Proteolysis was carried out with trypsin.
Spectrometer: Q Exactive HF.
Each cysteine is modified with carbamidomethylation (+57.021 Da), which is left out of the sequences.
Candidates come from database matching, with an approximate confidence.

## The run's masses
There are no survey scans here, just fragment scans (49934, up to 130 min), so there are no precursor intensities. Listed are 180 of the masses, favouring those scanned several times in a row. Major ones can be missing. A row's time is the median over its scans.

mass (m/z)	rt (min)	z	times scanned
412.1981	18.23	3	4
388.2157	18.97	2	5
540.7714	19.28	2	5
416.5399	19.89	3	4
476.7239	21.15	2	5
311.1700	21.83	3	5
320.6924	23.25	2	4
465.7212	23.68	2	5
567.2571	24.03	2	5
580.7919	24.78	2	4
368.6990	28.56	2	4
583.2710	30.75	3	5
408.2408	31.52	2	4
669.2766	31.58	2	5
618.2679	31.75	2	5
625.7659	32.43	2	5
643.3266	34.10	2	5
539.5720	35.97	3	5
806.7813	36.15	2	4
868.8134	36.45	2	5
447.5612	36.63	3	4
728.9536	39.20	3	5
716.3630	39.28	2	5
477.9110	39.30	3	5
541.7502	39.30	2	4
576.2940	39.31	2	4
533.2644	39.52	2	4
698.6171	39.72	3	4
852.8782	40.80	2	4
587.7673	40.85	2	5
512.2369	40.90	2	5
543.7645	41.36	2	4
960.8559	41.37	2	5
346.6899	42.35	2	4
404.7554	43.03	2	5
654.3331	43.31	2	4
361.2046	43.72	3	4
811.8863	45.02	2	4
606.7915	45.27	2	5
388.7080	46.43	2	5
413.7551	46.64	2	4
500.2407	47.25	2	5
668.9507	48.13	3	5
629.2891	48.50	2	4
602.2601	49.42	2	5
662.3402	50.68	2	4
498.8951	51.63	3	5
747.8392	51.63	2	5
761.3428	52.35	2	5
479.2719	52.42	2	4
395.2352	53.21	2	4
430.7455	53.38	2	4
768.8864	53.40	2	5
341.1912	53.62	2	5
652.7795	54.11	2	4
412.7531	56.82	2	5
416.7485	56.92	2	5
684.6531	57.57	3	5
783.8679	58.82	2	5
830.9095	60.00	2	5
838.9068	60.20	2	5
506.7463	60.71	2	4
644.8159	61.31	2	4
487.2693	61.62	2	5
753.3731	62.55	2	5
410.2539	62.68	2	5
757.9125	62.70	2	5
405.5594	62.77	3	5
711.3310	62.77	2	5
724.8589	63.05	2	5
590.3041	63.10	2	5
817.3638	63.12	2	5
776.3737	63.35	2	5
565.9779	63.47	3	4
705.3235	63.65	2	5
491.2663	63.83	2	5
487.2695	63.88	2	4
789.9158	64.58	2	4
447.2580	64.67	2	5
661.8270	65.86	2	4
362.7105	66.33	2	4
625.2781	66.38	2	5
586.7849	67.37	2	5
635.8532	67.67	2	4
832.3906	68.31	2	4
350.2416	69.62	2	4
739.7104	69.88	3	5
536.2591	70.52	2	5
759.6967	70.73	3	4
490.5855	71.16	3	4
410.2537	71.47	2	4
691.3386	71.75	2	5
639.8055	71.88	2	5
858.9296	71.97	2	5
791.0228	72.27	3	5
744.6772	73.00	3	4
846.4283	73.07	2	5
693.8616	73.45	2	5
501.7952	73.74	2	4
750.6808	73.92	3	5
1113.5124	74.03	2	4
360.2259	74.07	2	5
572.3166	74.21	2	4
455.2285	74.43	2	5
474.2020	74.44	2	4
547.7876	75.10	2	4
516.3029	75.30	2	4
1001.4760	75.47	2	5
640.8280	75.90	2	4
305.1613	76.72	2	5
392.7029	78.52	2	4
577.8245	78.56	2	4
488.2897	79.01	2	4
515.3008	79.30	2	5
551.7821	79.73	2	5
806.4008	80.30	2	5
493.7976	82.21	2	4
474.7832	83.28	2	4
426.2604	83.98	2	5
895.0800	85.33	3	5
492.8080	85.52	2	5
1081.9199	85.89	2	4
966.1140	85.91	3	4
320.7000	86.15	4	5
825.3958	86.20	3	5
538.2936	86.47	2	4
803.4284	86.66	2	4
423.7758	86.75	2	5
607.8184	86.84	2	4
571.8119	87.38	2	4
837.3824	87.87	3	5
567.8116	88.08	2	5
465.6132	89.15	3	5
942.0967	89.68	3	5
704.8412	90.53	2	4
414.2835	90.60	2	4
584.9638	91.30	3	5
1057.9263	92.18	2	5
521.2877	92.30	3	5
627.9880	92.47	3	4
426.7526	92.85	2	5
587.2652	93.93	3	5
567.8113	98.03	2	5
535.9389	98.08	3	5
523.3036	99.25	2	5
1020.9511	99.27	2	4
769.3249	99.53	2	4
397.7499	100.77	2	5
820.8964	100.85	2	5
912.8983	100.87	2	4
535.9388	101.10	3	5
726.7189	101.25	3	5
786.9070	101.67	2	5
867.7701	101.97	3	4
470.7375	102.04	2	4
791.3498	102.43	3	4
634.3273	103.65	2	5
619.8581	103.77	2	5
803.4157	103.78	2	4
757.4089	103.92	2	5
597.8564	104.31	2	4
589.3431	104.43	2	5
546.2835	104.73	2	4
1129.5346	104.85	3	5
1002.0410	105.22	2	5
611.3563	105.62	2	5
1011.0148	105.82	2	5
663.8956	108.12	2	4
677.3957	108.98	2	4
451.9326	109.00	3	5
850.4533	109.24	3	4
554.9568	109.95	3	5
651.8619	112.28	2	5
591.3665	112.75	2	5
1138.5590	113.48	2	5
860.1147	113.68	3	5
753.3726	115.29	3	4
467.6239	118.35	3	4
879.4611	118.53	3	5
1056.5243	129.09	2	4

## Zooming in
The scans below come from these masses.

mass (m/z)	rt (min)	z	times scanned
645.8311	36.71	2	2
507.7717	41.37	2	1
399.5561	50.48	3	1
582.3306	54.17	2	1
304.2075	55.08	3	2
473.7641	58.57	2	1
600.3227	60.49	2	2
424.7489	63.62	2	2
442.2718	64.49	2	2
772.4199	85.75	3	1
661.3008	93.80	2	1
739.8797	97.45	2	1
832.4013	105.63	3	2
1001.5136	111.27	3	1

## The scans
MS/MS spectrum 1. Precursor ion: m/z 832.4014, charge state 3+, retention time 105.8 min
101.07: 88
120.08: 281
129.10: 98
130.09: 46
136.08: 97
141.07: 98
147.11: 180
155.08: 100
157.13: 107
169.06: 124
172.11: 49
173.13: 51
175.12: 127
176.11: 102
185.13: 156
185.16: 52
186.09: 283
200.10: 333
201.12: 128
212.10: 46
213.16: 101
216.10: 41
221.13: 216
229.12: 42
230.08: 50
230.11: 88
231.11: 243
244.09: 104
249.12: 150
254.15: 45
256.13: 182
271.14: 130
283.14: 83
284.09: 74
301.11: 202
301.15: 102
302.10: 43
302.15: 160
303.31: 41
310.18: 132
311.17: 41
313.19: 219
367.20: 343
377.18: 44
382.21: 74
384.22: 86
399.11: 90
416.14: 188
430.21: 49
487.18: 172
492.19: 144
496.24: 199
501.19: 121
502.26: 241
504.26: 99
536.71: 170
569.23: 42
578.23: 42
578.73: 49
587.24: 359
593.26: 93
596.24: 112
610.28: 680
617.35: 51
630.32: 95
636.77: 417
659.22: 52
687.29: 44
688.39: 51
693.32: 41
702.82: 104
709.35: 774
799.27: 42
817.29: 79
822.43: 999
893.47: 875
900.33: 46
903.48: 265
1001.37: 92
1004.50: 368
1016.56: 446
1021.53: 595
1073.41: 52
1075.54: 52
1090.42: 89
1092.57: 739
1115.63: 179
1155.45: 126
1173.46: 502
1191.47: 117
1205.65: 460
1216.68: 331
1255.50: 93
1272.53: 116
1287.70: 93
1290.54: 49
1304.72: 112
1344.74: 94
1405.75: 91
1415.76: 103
Peak assignments: 101.07 [imm. Q], 129.10 [y1-H2O], 130.09 [y1-NH3], 136.08 [imm. Y], 147.11 [y1], 157.13 [int LA-CO], 169.06 [b2-NH3], 172.11 [int AQ-CO], 173.13 [int TV-CO], 185.13 [int LA], 185.16 [int VL-CO], 186.09 [b2], 200.10 [int AQ], 201.12 [int TV], 213.16 [int VL], 216.10 [int NE-CO], 230.08 [int ND], 244.09 [int NE], 271.14 [int AQA], 284.09 [b3-NH3], 301.11 [b3], 302.10 [int DDA], 310.18 [y2], 313.19 [int LAQ], 367.20 [y3], 384.22 [int LAQA], 399.11 [b4-NH3], 416.14 [b4], 487.18 [b5], 496.24 [y4], 502.26 [y9-H2O++], 593.26 [y5-NH3], 610.28 [y5], 659.22 [b7], 709.35 [y6], 799.27 [b9-H2O], 817.29 [b9], 822.43 [y7], 893.47 [y8], 900.33 [b10-H2O], 1001.37 [b11-H2O], 1004.50 [y9-NH3], 1021.53 [y9], 1075.54 [y10-NH3], 1090.42 [b12], 1092.57 [y10], 1173.46 [b13-H2O], 1191.47 [b13], 1205.65 [y11], 1272.53 [b14-H2O], 1290.54 [b14], 1304.72 [y12], 1405.75 [y13]
Candidate sequences:
- ANDDAGDGTTTATVLAQAIVNEGYK (prob. 99%)

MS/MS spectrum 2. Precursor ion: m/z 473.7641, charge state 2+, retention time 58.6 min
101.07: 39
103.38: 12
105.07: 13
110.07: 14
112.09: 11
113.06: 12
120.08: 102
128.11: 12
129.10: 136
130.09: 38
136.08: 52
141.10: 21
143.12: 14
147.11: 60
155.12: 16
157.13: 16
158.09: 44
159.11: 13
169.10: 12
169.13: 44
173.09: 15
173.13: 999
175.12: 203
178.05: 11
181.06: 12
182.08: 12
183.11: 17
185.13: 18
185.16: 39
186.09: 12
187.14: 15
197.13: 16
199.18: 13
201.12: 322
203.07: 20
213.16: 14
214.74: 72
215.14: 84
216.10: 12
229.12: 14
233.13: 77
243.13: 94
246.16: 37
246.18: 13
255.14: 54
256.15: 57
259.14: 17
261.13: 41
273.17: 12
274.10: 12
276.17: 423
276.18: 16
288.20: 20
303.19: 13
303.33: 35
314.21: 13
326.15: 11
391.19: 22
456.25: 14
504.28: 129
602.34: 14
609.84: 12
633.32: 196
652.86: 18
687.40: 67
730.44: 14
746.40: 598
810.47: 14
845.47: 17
Peak assignments: 112.09 [imm. R-NH3], 158.09 [y1-NH3], 173.13 [a2], 175.12 [y1], 183.11 [b2-H2O], 185.16 [int VL-CO], 201.12 [b2], 213.16 [int VL], 215.14 [int LE-CO], 229.12 [int ID], 243.13 [int LE], 259.14 [y2-NH3], 276.17 [y2], 314.21 [b3], 391.19 [y3], 504.28 [y4], 633.32 [y5], 746.40 [y6], 845.47 [y7]
Candidate sequences:
- TVLEIDTR (prob. 99%)

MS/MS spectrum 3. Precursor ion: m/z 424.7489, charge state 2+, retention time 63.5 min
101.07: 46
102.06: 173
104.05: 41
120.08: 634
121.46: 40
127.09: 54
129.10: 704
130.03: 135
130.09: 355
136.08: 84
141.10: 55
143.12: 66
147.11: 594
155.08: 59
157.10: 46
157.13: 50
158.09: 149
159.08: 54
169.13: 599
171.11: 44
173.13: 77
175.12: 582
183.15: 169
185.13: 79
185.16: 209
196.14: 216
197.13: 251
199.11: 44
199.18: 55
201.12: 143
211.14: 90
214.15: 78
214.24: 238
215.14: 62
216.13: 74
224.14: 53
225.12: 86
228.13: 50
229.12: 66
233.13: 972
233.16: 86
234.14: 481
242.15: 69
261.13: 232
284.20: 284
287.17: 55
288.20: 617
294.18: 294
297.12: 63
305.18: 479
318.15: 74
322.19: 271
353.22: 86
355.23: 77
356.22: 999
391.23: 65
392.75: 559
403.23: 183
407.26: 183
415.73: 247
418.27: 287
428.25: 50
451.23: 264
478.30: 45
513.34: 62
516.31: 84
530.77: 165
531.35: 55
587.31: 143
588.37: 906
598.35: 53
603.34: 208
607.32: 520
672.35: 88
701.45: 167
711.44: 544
Peak assignments: 104.05 [imm. M], 129.10 [y1-H2O], 130.09 [y1-NH3], 147.11 [y1], 197.13 [b2-CH4SO], 201.12 [y4-NH3++], 216.13 [y2-H2O], 233.13 [a2], 234.14 [y2], 261.13 [b2], 284.20 [int LGL], 287.17 [y3-H2O], 305.18 [y3], 318.15 [b3], 355.23 [int GLLA], 392.75 [prec-CH4SO++], 418.27 [y4], 513.34 [y5-H2O], 531.35 [y5], 588.37 [y6], 701.45 [y7]
Candidate sequences:
- M[+15.9949]LGLLASK (prob. 99%)

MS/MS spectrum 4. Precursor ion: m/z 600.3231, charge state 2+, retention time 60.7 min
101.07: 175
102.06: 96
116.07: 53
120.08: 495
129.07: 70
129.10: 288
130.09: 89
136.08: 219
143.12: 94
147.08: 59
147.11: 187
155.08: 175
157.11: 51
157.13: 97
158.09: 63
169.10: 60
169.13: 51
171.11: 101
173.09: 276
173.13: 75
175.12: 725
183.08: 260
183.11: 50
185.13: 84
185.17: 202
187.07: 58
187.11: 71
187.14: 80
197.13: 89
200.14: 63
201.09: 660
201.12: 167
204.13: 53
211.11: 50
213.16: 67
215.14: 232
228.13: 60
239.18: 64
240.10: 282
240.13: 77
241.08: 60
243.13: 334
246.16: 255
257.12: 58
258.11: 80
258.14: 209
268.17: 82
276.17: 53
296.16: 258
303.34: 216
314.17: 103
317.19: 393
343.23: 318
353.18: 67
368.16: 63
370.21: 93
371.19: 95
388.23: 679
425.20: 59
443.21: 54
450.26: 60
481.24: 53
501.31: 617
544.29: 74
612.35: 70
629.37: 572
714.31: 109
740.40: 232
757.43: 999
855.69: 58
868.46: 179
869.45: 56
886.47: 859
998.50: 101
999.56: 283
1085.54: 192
Peak assignments: 101.07 [imm. Q], 102.06 [a1], 157.11 [y1-H2O], 157.13 [int AL-CO], 158.09 [y1-NH3], 173.09 [a2], 175.12 [y1], 183.08 [b2-H2O], 185.13 [int AL], 201.09 [b2], 215.14 [int LE-CO], 240.10 [int EQ-H2O], 243.13 [int LE], 246.16 [y2], 257.12 [int QQ], 258.11 [int EQ], 296.16 [b3-H2O], 314.17 [b3], 317.19 [y3], 353.18 [int LEQ-H2O], 371.19 [int LEQ], 388.23 [y4], 425.20 [b4-H2O], 443.21 [b4], 501.31 [y5], 612.35 [y6-NH3], 629.37 [y6], 740.40 [y7-NH3], 757.43 [y7], 868.46 [y8-H2O], 869.45 [y8-NH3], 886.47 [y8], 999.56 [y9]
Candidate sequences:
- EALEQQIAAAR (prob. 99%)

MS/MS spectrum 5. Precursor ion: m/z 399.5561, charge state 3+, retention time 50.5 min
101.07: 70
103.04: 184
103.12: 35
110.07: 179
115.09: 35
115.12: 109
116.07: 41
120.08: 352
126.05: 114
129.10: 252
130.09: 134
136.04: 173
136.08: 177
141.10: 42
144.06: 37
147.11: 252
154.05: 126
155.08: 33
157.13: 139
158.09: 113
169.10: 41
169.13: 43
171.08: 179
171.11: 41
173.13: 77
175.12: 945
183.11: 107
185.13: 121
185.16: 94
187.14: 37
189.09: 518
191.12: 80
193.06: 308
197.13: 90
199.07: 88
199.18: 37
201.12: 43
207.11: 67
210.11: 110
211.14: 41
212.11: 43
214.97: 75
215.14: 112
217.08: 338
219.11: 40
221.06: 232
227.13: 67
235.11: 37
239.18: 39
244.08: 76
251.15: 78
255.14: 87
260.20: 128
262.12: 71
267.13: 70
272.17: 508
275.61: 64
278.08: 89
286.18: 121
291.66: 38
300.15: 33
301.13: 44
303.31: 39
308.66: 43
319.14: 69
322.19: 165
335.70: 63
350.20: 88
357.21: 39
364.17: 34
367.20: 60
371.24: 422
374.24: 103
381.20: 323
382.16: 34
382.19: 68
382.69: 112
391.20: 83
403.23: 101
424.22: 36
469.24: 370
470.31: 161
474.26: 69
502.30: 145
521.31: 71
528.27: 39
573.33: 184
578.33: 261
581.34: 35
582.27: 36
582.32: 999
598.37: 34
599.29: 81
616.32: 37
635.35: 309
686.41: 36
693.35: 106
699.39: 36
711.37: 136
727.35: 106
Peak assignments: 101.07 [imm. Q], 110.07 [imm. H], 136.08 [imm. Y], 157.13 [a2], 158.09 [y1-NH3], 175.12 [y1], 185.13 [b2], 255.14 [y2-NH3], 272.17 [y2], 300.15 [b5++], 322.19 [b3], 371.24 [y3], 470.31 [y4], 581.34 [y5-NH3], 582.27 [b5-NH3], 598.37 [y5], 599.29 [b5], 727.35 [b6]
Candidate sequences:
- AIHYNQVVPR (prob. 99%)

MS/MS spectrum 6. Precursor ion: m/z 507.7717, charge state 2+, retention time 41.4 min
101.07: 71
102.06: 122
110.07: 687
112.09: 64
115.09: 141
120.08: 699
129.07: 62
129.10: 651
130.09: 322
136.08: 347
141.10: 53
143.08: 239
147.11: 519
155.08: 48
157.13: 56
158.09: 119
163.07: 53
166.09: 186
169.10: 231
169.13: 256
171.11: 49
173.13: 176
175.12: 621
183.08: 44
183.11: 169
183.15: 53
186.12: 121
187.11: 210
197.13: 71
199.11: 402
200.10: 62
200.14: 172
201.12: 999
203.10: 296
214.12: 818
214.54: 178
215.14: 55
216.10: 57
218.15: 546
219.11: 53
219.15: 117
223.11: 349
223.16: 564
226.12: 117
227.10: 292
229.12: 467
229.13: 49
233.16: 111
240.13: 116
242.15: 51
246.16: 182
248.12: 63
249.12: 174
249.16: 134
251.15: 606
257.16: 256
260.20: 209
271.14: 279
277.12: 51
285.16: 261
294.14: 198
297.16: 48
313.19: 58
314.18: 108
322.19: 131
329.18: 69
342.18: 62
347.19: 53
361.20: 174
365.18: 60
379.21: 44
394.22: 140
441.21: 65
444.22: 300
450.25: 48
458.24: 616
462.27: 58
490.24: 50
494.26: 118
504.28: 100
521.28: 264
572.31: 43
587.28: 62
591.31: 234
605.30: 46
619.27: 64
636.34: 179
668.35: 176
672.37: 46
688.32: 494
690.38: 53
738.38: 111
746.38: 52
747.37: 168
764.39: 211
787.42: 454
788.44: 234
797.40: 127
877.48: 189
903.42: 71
Peak assignments: 101.07 [imm. Q], 102.06 [imm. E], 110.07 [imm. H], 120.08 [imm. F], 129.10 [y1-H2O], 130.09 [y1-NH3], 147.11 [y1], 200.14 [y2-H2O], 201.12 [y2-NH3], 218.15 [y2], 223.16 [a2], 251.15 [b2], 271.14 [int QAA], 313.19 [int LQA], 329.18 [y3-H2O], 347.19 [y3], 361.20 [b3-H2O], 379.21 [b3], 450.25 [b4], 494.26 [y4], 521.28 [b5], 636.34 [y6], 668.35 [b6], 746.38 [y7-H2O], 747.37 [y7-NH3], 764.39 [y7], 797.40 [b7], 877.48 [y8]
Candidate sequences:
- HLQAAFEAK (prob. 99%)

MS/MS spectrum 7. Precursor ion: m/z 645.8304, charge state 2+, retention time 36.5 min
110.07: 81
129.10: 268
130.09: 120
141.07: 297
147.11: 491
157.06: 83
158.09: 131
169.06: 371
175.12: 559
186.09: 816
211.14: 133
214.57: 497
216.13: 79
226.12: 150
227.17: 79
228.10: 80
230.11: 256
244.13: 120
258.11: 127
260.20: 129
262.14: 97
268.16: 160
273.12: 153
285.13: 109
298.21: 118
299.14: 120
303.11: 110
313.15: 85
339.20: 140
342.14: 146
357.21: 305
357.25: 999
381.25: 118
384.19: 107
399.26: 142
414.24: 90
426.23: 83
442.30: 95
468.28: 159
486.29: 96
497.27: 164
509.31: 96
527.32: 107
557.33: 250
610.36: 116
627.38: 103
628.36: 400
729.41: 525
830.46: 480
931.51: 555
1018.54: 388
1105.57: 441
Peak assignments: 129.10 [y1-H2O], 130.09 [y1-NH3], 147.11 [y1], 158.09 [a2], 169.06 [b2-NH3], 186.09 [b2], 211.14 [int PL], 226.12 [int TAA-H2O], 244.13 [int TAA], 260.20 [y2], 273.12 [b3], 342.14 [b4-H2O], 357.25 [y3], 468.28 [y4-H2O], 486.29 [y4], 557.33 [y5], 610.36 [y6-H2O], 628.36 [y6], 729.41 [y7], 830.46 [y8], 931.51 [y9], 1018.54 [y10], 1105.57 [y11]
Candidate sequences:
- ANSSTTTAAEPLK (prob. 99%)

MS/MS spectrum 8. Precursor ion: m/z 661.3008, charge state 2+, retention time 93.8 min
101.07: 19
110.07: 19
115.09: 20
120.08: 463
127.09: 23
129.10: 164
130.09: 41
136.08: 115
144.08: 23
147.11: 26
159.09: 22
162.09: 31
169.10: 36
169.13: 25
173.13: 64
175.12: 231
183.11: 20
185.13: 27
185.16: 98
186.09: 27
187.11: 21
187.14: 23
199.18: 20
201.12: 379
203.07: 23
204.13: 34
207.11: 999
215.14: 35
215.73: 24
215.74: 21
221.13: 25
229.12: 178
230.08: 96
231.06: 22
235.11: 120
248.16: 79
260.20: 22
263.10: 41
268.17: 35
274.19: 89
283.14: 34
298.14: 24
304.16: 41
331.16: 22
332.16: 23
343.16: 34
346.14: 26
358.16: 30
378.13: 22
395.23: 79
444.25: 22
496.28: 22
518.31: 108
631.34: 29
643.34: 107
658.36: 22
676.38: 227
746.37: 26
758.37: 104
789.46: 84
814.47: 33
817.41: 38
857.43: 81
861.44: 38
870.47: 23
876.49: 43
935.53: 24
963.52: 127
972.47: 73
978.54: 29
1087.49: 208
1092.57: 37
Peak assignments: 120.08 [imm. F], 129.10 [y1-H2O], 130.09 [y1-NH3], 147.11 [y1], 203.07 [int DD-CO], 207.11 [a2], 231.06 [int DD], 235.11 [b2], 248.16 [y2], 263.10 [int FD], 378.13 [int FDD], 395.23 [y3], 496.28 [y4], 643.34 [y5], 758.37 [y6], 857.43 [y7], 972.47 [y8], 1087.49 [y9]
Candidate sequences:
- SFDDVDFTFTK (prob. 99%)

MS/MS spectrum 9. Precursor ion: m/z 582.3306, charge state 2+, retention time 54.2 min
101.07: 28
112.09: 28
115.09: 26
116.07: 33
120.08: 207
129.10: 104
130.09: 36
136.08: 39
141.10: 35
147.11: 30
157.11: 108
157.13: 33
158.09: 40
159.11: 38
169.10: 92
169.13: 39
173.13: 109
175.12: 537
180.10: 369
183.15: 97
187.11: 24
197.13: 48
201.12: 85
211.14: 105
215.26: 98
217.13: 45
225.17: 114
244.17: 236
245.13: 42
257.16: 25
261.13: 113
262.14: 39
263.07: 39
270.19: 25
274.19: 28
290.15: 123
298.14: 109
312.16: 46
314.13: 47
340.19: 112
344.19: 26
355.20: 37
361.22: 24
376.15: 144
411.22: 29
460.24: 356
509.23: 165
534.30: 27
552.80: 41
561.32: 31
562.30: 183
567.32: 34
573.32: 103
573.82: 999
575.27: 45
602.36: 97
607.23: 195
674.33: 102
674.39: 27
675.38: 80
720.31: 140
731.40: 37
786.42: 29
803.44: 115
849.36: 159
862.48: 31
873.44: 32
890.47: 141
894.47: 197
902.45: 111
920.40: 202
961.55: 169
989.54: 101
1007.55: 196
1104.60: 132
Peak assignments: 101.07 [imm. Q], 112.09 [imm. R-NH3], 136.08 [imm. Y], 157.11 [y1-H2O], 158.09 [y1-NH3], 175.12 [y1], 257.16 [y2-NH3], 270.19 [b2], 274.19 [y2], 344.19 [y3-NH3], 361.22 [y3], 534.30 [a4], 562.30 [b4], 573.32 [prec-H2O++], 573.82 [prec-NH3++], 602.36 [y5], 675.38 [b5], 731.40 [y6], 786.42 [b6-NH3], 803.44 [b6], 862.48 [a7], 873.44 [b7-NH3], 890.47 [b7], 894.47 [y7], 961.55 [a8], 989.54 [b8], 1007.55 [y8]
Candidate sequences:
- RIYELQSVR (prob. 90%)

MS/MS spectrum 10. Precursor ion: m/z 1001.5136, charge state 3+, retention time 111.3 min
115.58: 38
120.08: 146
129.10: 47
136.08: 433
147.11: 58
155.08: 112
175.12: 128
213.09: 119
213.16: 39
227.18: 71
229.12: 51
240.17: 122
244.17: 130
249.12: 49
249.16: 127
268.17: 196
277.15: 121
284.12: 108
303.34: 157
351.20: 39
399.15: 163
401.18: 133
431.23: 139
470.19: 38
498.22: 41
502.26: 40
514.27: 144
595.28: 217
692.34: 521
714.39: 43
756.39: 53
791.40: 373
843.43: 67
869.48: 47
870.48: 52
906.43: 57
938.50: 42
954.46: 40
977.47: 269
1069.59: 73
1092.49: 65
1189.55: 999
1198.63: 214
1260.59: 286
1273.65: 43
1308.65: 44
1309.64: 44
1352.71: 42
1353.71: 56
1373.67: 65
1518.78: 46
Peak assignments: 136.08 [imm. Y], 155.08 [int PG], 175.12 [y1], 213.09 [int PD], 213.16 [int VL], 227.18 [b2], 229.12 [int VE], 249.16 [int LY-CO], 268.17 [int PGL], 277.15 [int LY], 284.12 [int EPG], 399.15 [int PDAD], 401.18 [int P[+15.9949]GMV], 431.23 [int PGLY], 498.22 [int PDADV], 514.27 [int P[+15.9949]GMVL], 595.28 [y4], 692.34 [y5], 756.39 [b7], 791.40 [y6], 869.48 [b8], 906.43 [y7], 977.47 [y8], 1069.59 [b10], 1092.49 [y9], 1189.55 [y10], 1198.63 [b11], 1260.59 [y11], 1352.71 [b13], 1353.71 [b13 isotope], 1373.67 [y12]
Candidate sequences:
- ILEP[+15.9949]GMVLTVEPGLYIAPDADVPEQYR isolated at M+1 (prob. 55%)
- ILEPGM[+15.9949]VLTVEPGLYIAPDADVPEQYR isolated at M+1 (prob. 40%)
Positional isomers that this scan does not fully resolve.

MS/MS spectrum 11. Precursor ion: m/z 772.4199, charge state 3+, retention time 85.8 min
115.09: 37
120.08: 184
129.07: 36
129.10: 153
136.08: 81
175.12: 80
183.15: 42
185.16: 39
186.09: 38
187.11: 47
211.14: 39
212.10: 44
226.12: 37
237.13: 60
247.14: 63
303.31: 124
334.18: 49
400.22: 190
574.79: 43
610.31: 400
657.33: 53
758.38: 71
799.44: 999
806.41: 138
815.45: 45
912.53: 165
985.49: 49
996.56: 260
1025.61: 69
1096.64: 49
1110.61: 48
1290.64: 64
Peak assignments: 175.12 [y1], 183.15 [int IP-CO], 186.09 [int NA], 211.14 [int IP], 226.12 [int PQ], 237.13 [b2], 400.22 [y7++], 574.79 [b10++], 610.31 [b11++], 799.44 [y7], 806.41 [b7], 912.53 [y8], 1025.61 [y9], 1096.64 [y10], 1290.64 [b12]
Candidate sequences:
- VHLEQAQVENAALIPQQAVTR (prob. 90%)

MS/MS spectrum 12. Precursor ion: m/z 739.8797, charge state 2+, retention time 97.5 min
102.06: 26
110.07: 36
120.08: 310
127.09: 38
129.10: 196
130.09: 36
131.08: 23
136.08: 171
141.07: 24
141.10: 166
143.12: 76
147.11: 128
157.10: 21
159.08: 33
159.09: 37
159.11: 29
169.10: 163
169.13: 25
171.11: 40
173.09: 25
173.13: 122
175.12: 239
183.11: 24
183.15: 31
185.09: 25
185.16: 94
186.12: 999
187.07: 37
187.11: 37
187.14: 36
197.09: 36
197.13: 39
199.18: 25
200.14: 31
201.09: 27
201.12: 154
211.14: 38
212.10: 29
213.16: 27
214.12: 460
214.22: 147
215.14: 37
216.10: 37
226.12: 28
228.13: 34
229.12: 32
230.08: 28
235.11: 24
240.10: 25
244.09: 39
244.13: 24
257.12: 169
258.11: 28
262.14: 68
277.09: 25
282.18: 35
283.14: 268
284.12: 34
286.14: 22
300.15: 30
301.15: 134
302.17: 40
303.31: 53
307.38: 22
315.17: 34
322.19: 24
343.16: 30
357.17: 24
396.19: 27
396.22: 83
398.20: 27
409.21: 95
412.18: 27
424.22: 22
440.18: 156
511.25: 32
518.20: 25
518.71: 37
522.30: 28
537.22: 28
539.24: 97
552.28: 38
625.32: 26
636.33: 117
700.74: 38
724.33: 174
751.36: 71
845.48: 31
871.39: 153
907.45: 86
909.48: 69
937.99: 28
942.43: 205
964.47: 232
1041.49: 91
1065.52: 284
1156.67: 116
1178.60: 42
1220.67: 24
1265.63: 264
Peak assignments: 120.08 [imm. F], 129.10 [y1-H2O], 130.09 [y1-NH3], 131.08 [int TG-CO], 141.07 [int TG-H2O], 147.11 [y1], 157.10 [int GV], 159.08 [int TG], 159.11 [int VS-CO], 169.10 [int VS-H2O], 173.13 [int SL-CO], 183.11 [int SL-H2O], 186.12 [a2], 187.11 [int VS], 187.14 [int LT-CO], 197.09 [b2-NH3], 197.13 [int LT-H2O], 200.14 [int NL-CO], 201.12 [int SL], 214.12 [b2], 215.14 [int LT], 216.10 [int TGG], 228.13 [int NL], 230.08 [int DN], 244.13 [y2-H2O], 262.14 [y2], 283.14 [b3-H2O], 284.12 [b3-NH3], 301.15 [b3], 302.17 [int SLT], 315.17 [int TGGV], 343.16 [int DNL], 396.22 [b4-H2O], 409.21 [y3], 636.33 [y5], 751.36 [y6], 907.45 [y8], 964.47 [y9], 1065.52 [y10], 1178.60 [y11], 1265.63 [y12]
Candidate sequences:
- NVSLTGGVDNLFDK (prob. 99%)

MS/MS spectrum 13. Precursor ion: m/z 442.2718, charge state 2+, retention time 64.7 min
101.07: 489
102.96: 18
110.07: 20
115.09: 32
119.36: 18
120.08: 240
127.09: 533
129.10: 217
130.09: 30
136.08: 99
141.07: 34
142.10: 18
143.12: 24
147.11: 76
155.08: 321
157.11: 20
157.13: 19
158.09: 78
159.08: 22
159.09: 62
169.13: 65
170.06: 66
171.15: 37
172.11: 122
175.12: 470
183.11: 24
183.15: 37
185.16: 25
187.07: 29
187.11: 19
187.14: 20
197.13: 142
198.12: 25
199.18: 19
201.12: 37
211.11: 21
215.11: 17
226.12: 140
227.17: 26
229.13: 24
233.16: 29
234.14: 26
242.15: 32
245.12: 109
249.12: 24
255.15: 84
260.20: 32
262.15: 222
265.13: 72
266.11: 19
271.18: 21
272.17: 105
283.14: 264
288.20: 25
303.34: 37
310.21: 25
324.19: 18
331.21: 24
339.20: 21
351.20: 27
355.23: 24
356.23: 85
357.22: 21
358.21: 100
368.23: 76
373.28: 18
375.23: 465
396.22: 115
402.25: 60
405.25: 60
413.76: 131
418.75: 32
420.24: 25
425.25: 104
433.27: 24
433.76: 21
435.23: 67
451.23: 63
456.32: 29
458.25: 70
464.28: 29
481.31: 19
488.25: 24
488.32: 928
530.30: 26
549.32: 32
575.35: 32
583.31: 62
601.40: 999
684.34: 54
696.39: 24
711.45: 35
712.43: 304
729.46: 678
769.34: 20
Peak assignments: 101.07 [imm. Q], 127.09 [a2], 155.08 [b2], 157.11 [y1-H2O], 158.09 [y1-NH3], 175.12 [y1], 183.11 [int LS-H2O], 198.12 [int PQ-CO], 199.18 [int LI-CO], 201.12 [int LS], 226.12 [int PQ], 227.17 [int LI], 242.15 [int QL], 245.12 [y2-NH3], 255.15 [a3], 262.15 [y2], 265.13 [b3-H2O], 266.11 [b3-NH3], 283.14 [b3], 339.20 [int PQL], 355.23 [int QLI], 356.23 [y6-H2O++], 357.22 [y3-H2O], 358.21 [y3-NH3], 368.23 [a4], 375.23 [y3], 396.22 [b4], 405.25 [y7-NH3++], 413.76 [y7++], 433.27 [prec-H2O++], 433.76 [prec-NH3++], 488.32 [y4], 601.40 [y5], 711.45 [y6-H2O], 712.43 [y6-NH3], 729.46 [y6]
Candidate sequences:
- GPQLILSR (prob. 99%)

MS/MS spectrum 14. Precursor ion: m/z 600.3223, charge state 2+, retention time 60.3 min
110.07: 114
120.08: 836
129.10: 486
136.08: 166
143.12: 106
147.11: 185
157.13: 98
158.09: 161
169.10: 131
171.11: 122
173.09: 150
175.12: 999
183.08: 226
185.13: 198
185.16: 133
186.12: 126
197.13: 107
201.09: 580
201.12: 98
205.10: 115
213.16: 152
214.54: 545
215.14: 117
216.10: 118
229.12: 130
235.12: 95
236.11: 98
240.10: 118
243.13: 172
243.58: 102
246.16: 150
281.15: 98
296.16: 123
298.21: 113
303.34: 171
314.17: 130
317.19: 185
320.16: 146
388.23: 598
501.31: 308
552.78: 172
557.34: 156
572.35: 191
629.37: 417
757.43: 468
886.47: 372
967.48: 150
The same precursor as scan 4 and at about the same time. The peaks in common include scan 4's y1, y2, y3, y4, y5, y6, y7 and y8.
Peak assignments: 157.13 [int AL-CO], 158.09 [y1-NH3], 173.09 [a2], 175.12 [y1], 183.08 [b2-H2O], 185.13 [int AL], 201.09 [b2], 215.14 [int LE-CO], 243.13 [int LE], 246.16 [y2], 296.16 [b3-H2O], 314.17 [b3], 317.19 [y3], 388.23 [y4], 501.31 [y5], 629.37 [y6], 757.43 [y7], 886.47 [y8]
Candidate sequences:
- EALEQQIAAAR (prob. 99%)

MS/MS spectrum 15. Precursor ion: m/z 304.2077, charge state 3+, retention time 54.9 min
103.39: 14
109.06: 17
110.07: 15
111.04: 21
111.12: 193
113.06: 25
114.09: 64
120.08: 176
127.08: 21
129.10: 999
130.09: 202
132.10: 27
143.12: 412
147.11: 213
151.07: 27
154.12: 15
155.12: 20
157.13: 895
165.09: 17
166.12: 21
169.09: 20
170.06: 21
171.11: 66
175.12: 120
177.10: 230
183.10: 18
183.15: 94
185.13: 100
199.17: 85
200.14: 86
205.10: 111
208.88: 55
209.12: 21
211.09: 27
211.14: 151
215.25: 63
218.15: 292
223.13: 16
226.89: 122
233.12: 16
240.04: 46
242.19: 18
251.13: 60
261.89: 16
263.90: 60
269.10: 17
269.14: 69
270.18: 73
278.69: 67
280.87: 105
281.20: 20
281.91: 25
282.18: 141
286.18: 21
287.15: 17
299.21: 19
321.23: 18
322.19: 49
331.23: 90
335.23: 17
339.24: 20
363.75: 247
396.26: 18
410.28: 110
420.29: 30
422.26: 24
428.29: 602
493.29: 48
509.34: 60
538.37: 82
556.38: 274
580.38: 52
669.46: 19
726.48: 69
Peak assignments: 129.10 [y1-H2O], 130.09 [y1-NH3], 143.12 [int LG-CO], 147.11 [y1], 157.13 [a2], 166.12 [y3++], 171.11 [int LG], 183.15 [int PL-CO], 185.13 [b2], 200.14 [y2-H2O], 211.14 [int PL], 218.15 [y2], 242.19 [int LK], 270.18 [y5-NH3++], 278.69 [y5++], 282.18 [b6-NH3++], 299.21 [int GLK], 331.23 [y3], 335.23 [y6++], 339.24 [int LKP], 363.75 [y7++], 396.26 [int GLKP], 410.28 [y4-H2O], 420.29 [y8++], 428.29 [y4], 556.38 [y5], 580.38 [b6], 669.46 [y6], 726.48 [y7]
Candidate sequences:
- ALGLKPLAK (prob. 99%)

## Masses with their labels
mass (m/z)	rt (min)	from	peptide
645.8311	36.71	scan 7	ANSSTTTAAEPLK
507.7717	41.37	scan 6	HLQAAFEAK
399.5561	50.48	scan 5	AIHYNQVVPR
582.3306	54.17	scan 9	RIYELQSVR
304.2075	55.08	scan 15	ALGLKPLAK
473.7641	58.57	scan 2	TVLEIDTR
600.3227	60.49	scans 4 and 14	EALEQQIAAAR
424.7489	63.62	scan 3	M[+15.9949]LGLLASK
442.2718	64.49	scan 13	GPQLILSR
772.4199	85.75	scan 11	VHLEQAQVENAALIPQQAVTR
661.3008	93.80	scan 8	SFDDVDFTFTK
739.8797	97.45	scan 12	NVSLTGGVDNLFDK
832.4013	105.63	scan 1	ANDDAGDGTTTATVLAQAIVNEGYK
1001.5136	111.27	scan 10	ILEP[+15.9949]GMVLTVEPGLYIAPDADVPEQYR isolated at M+1 (site uncertain)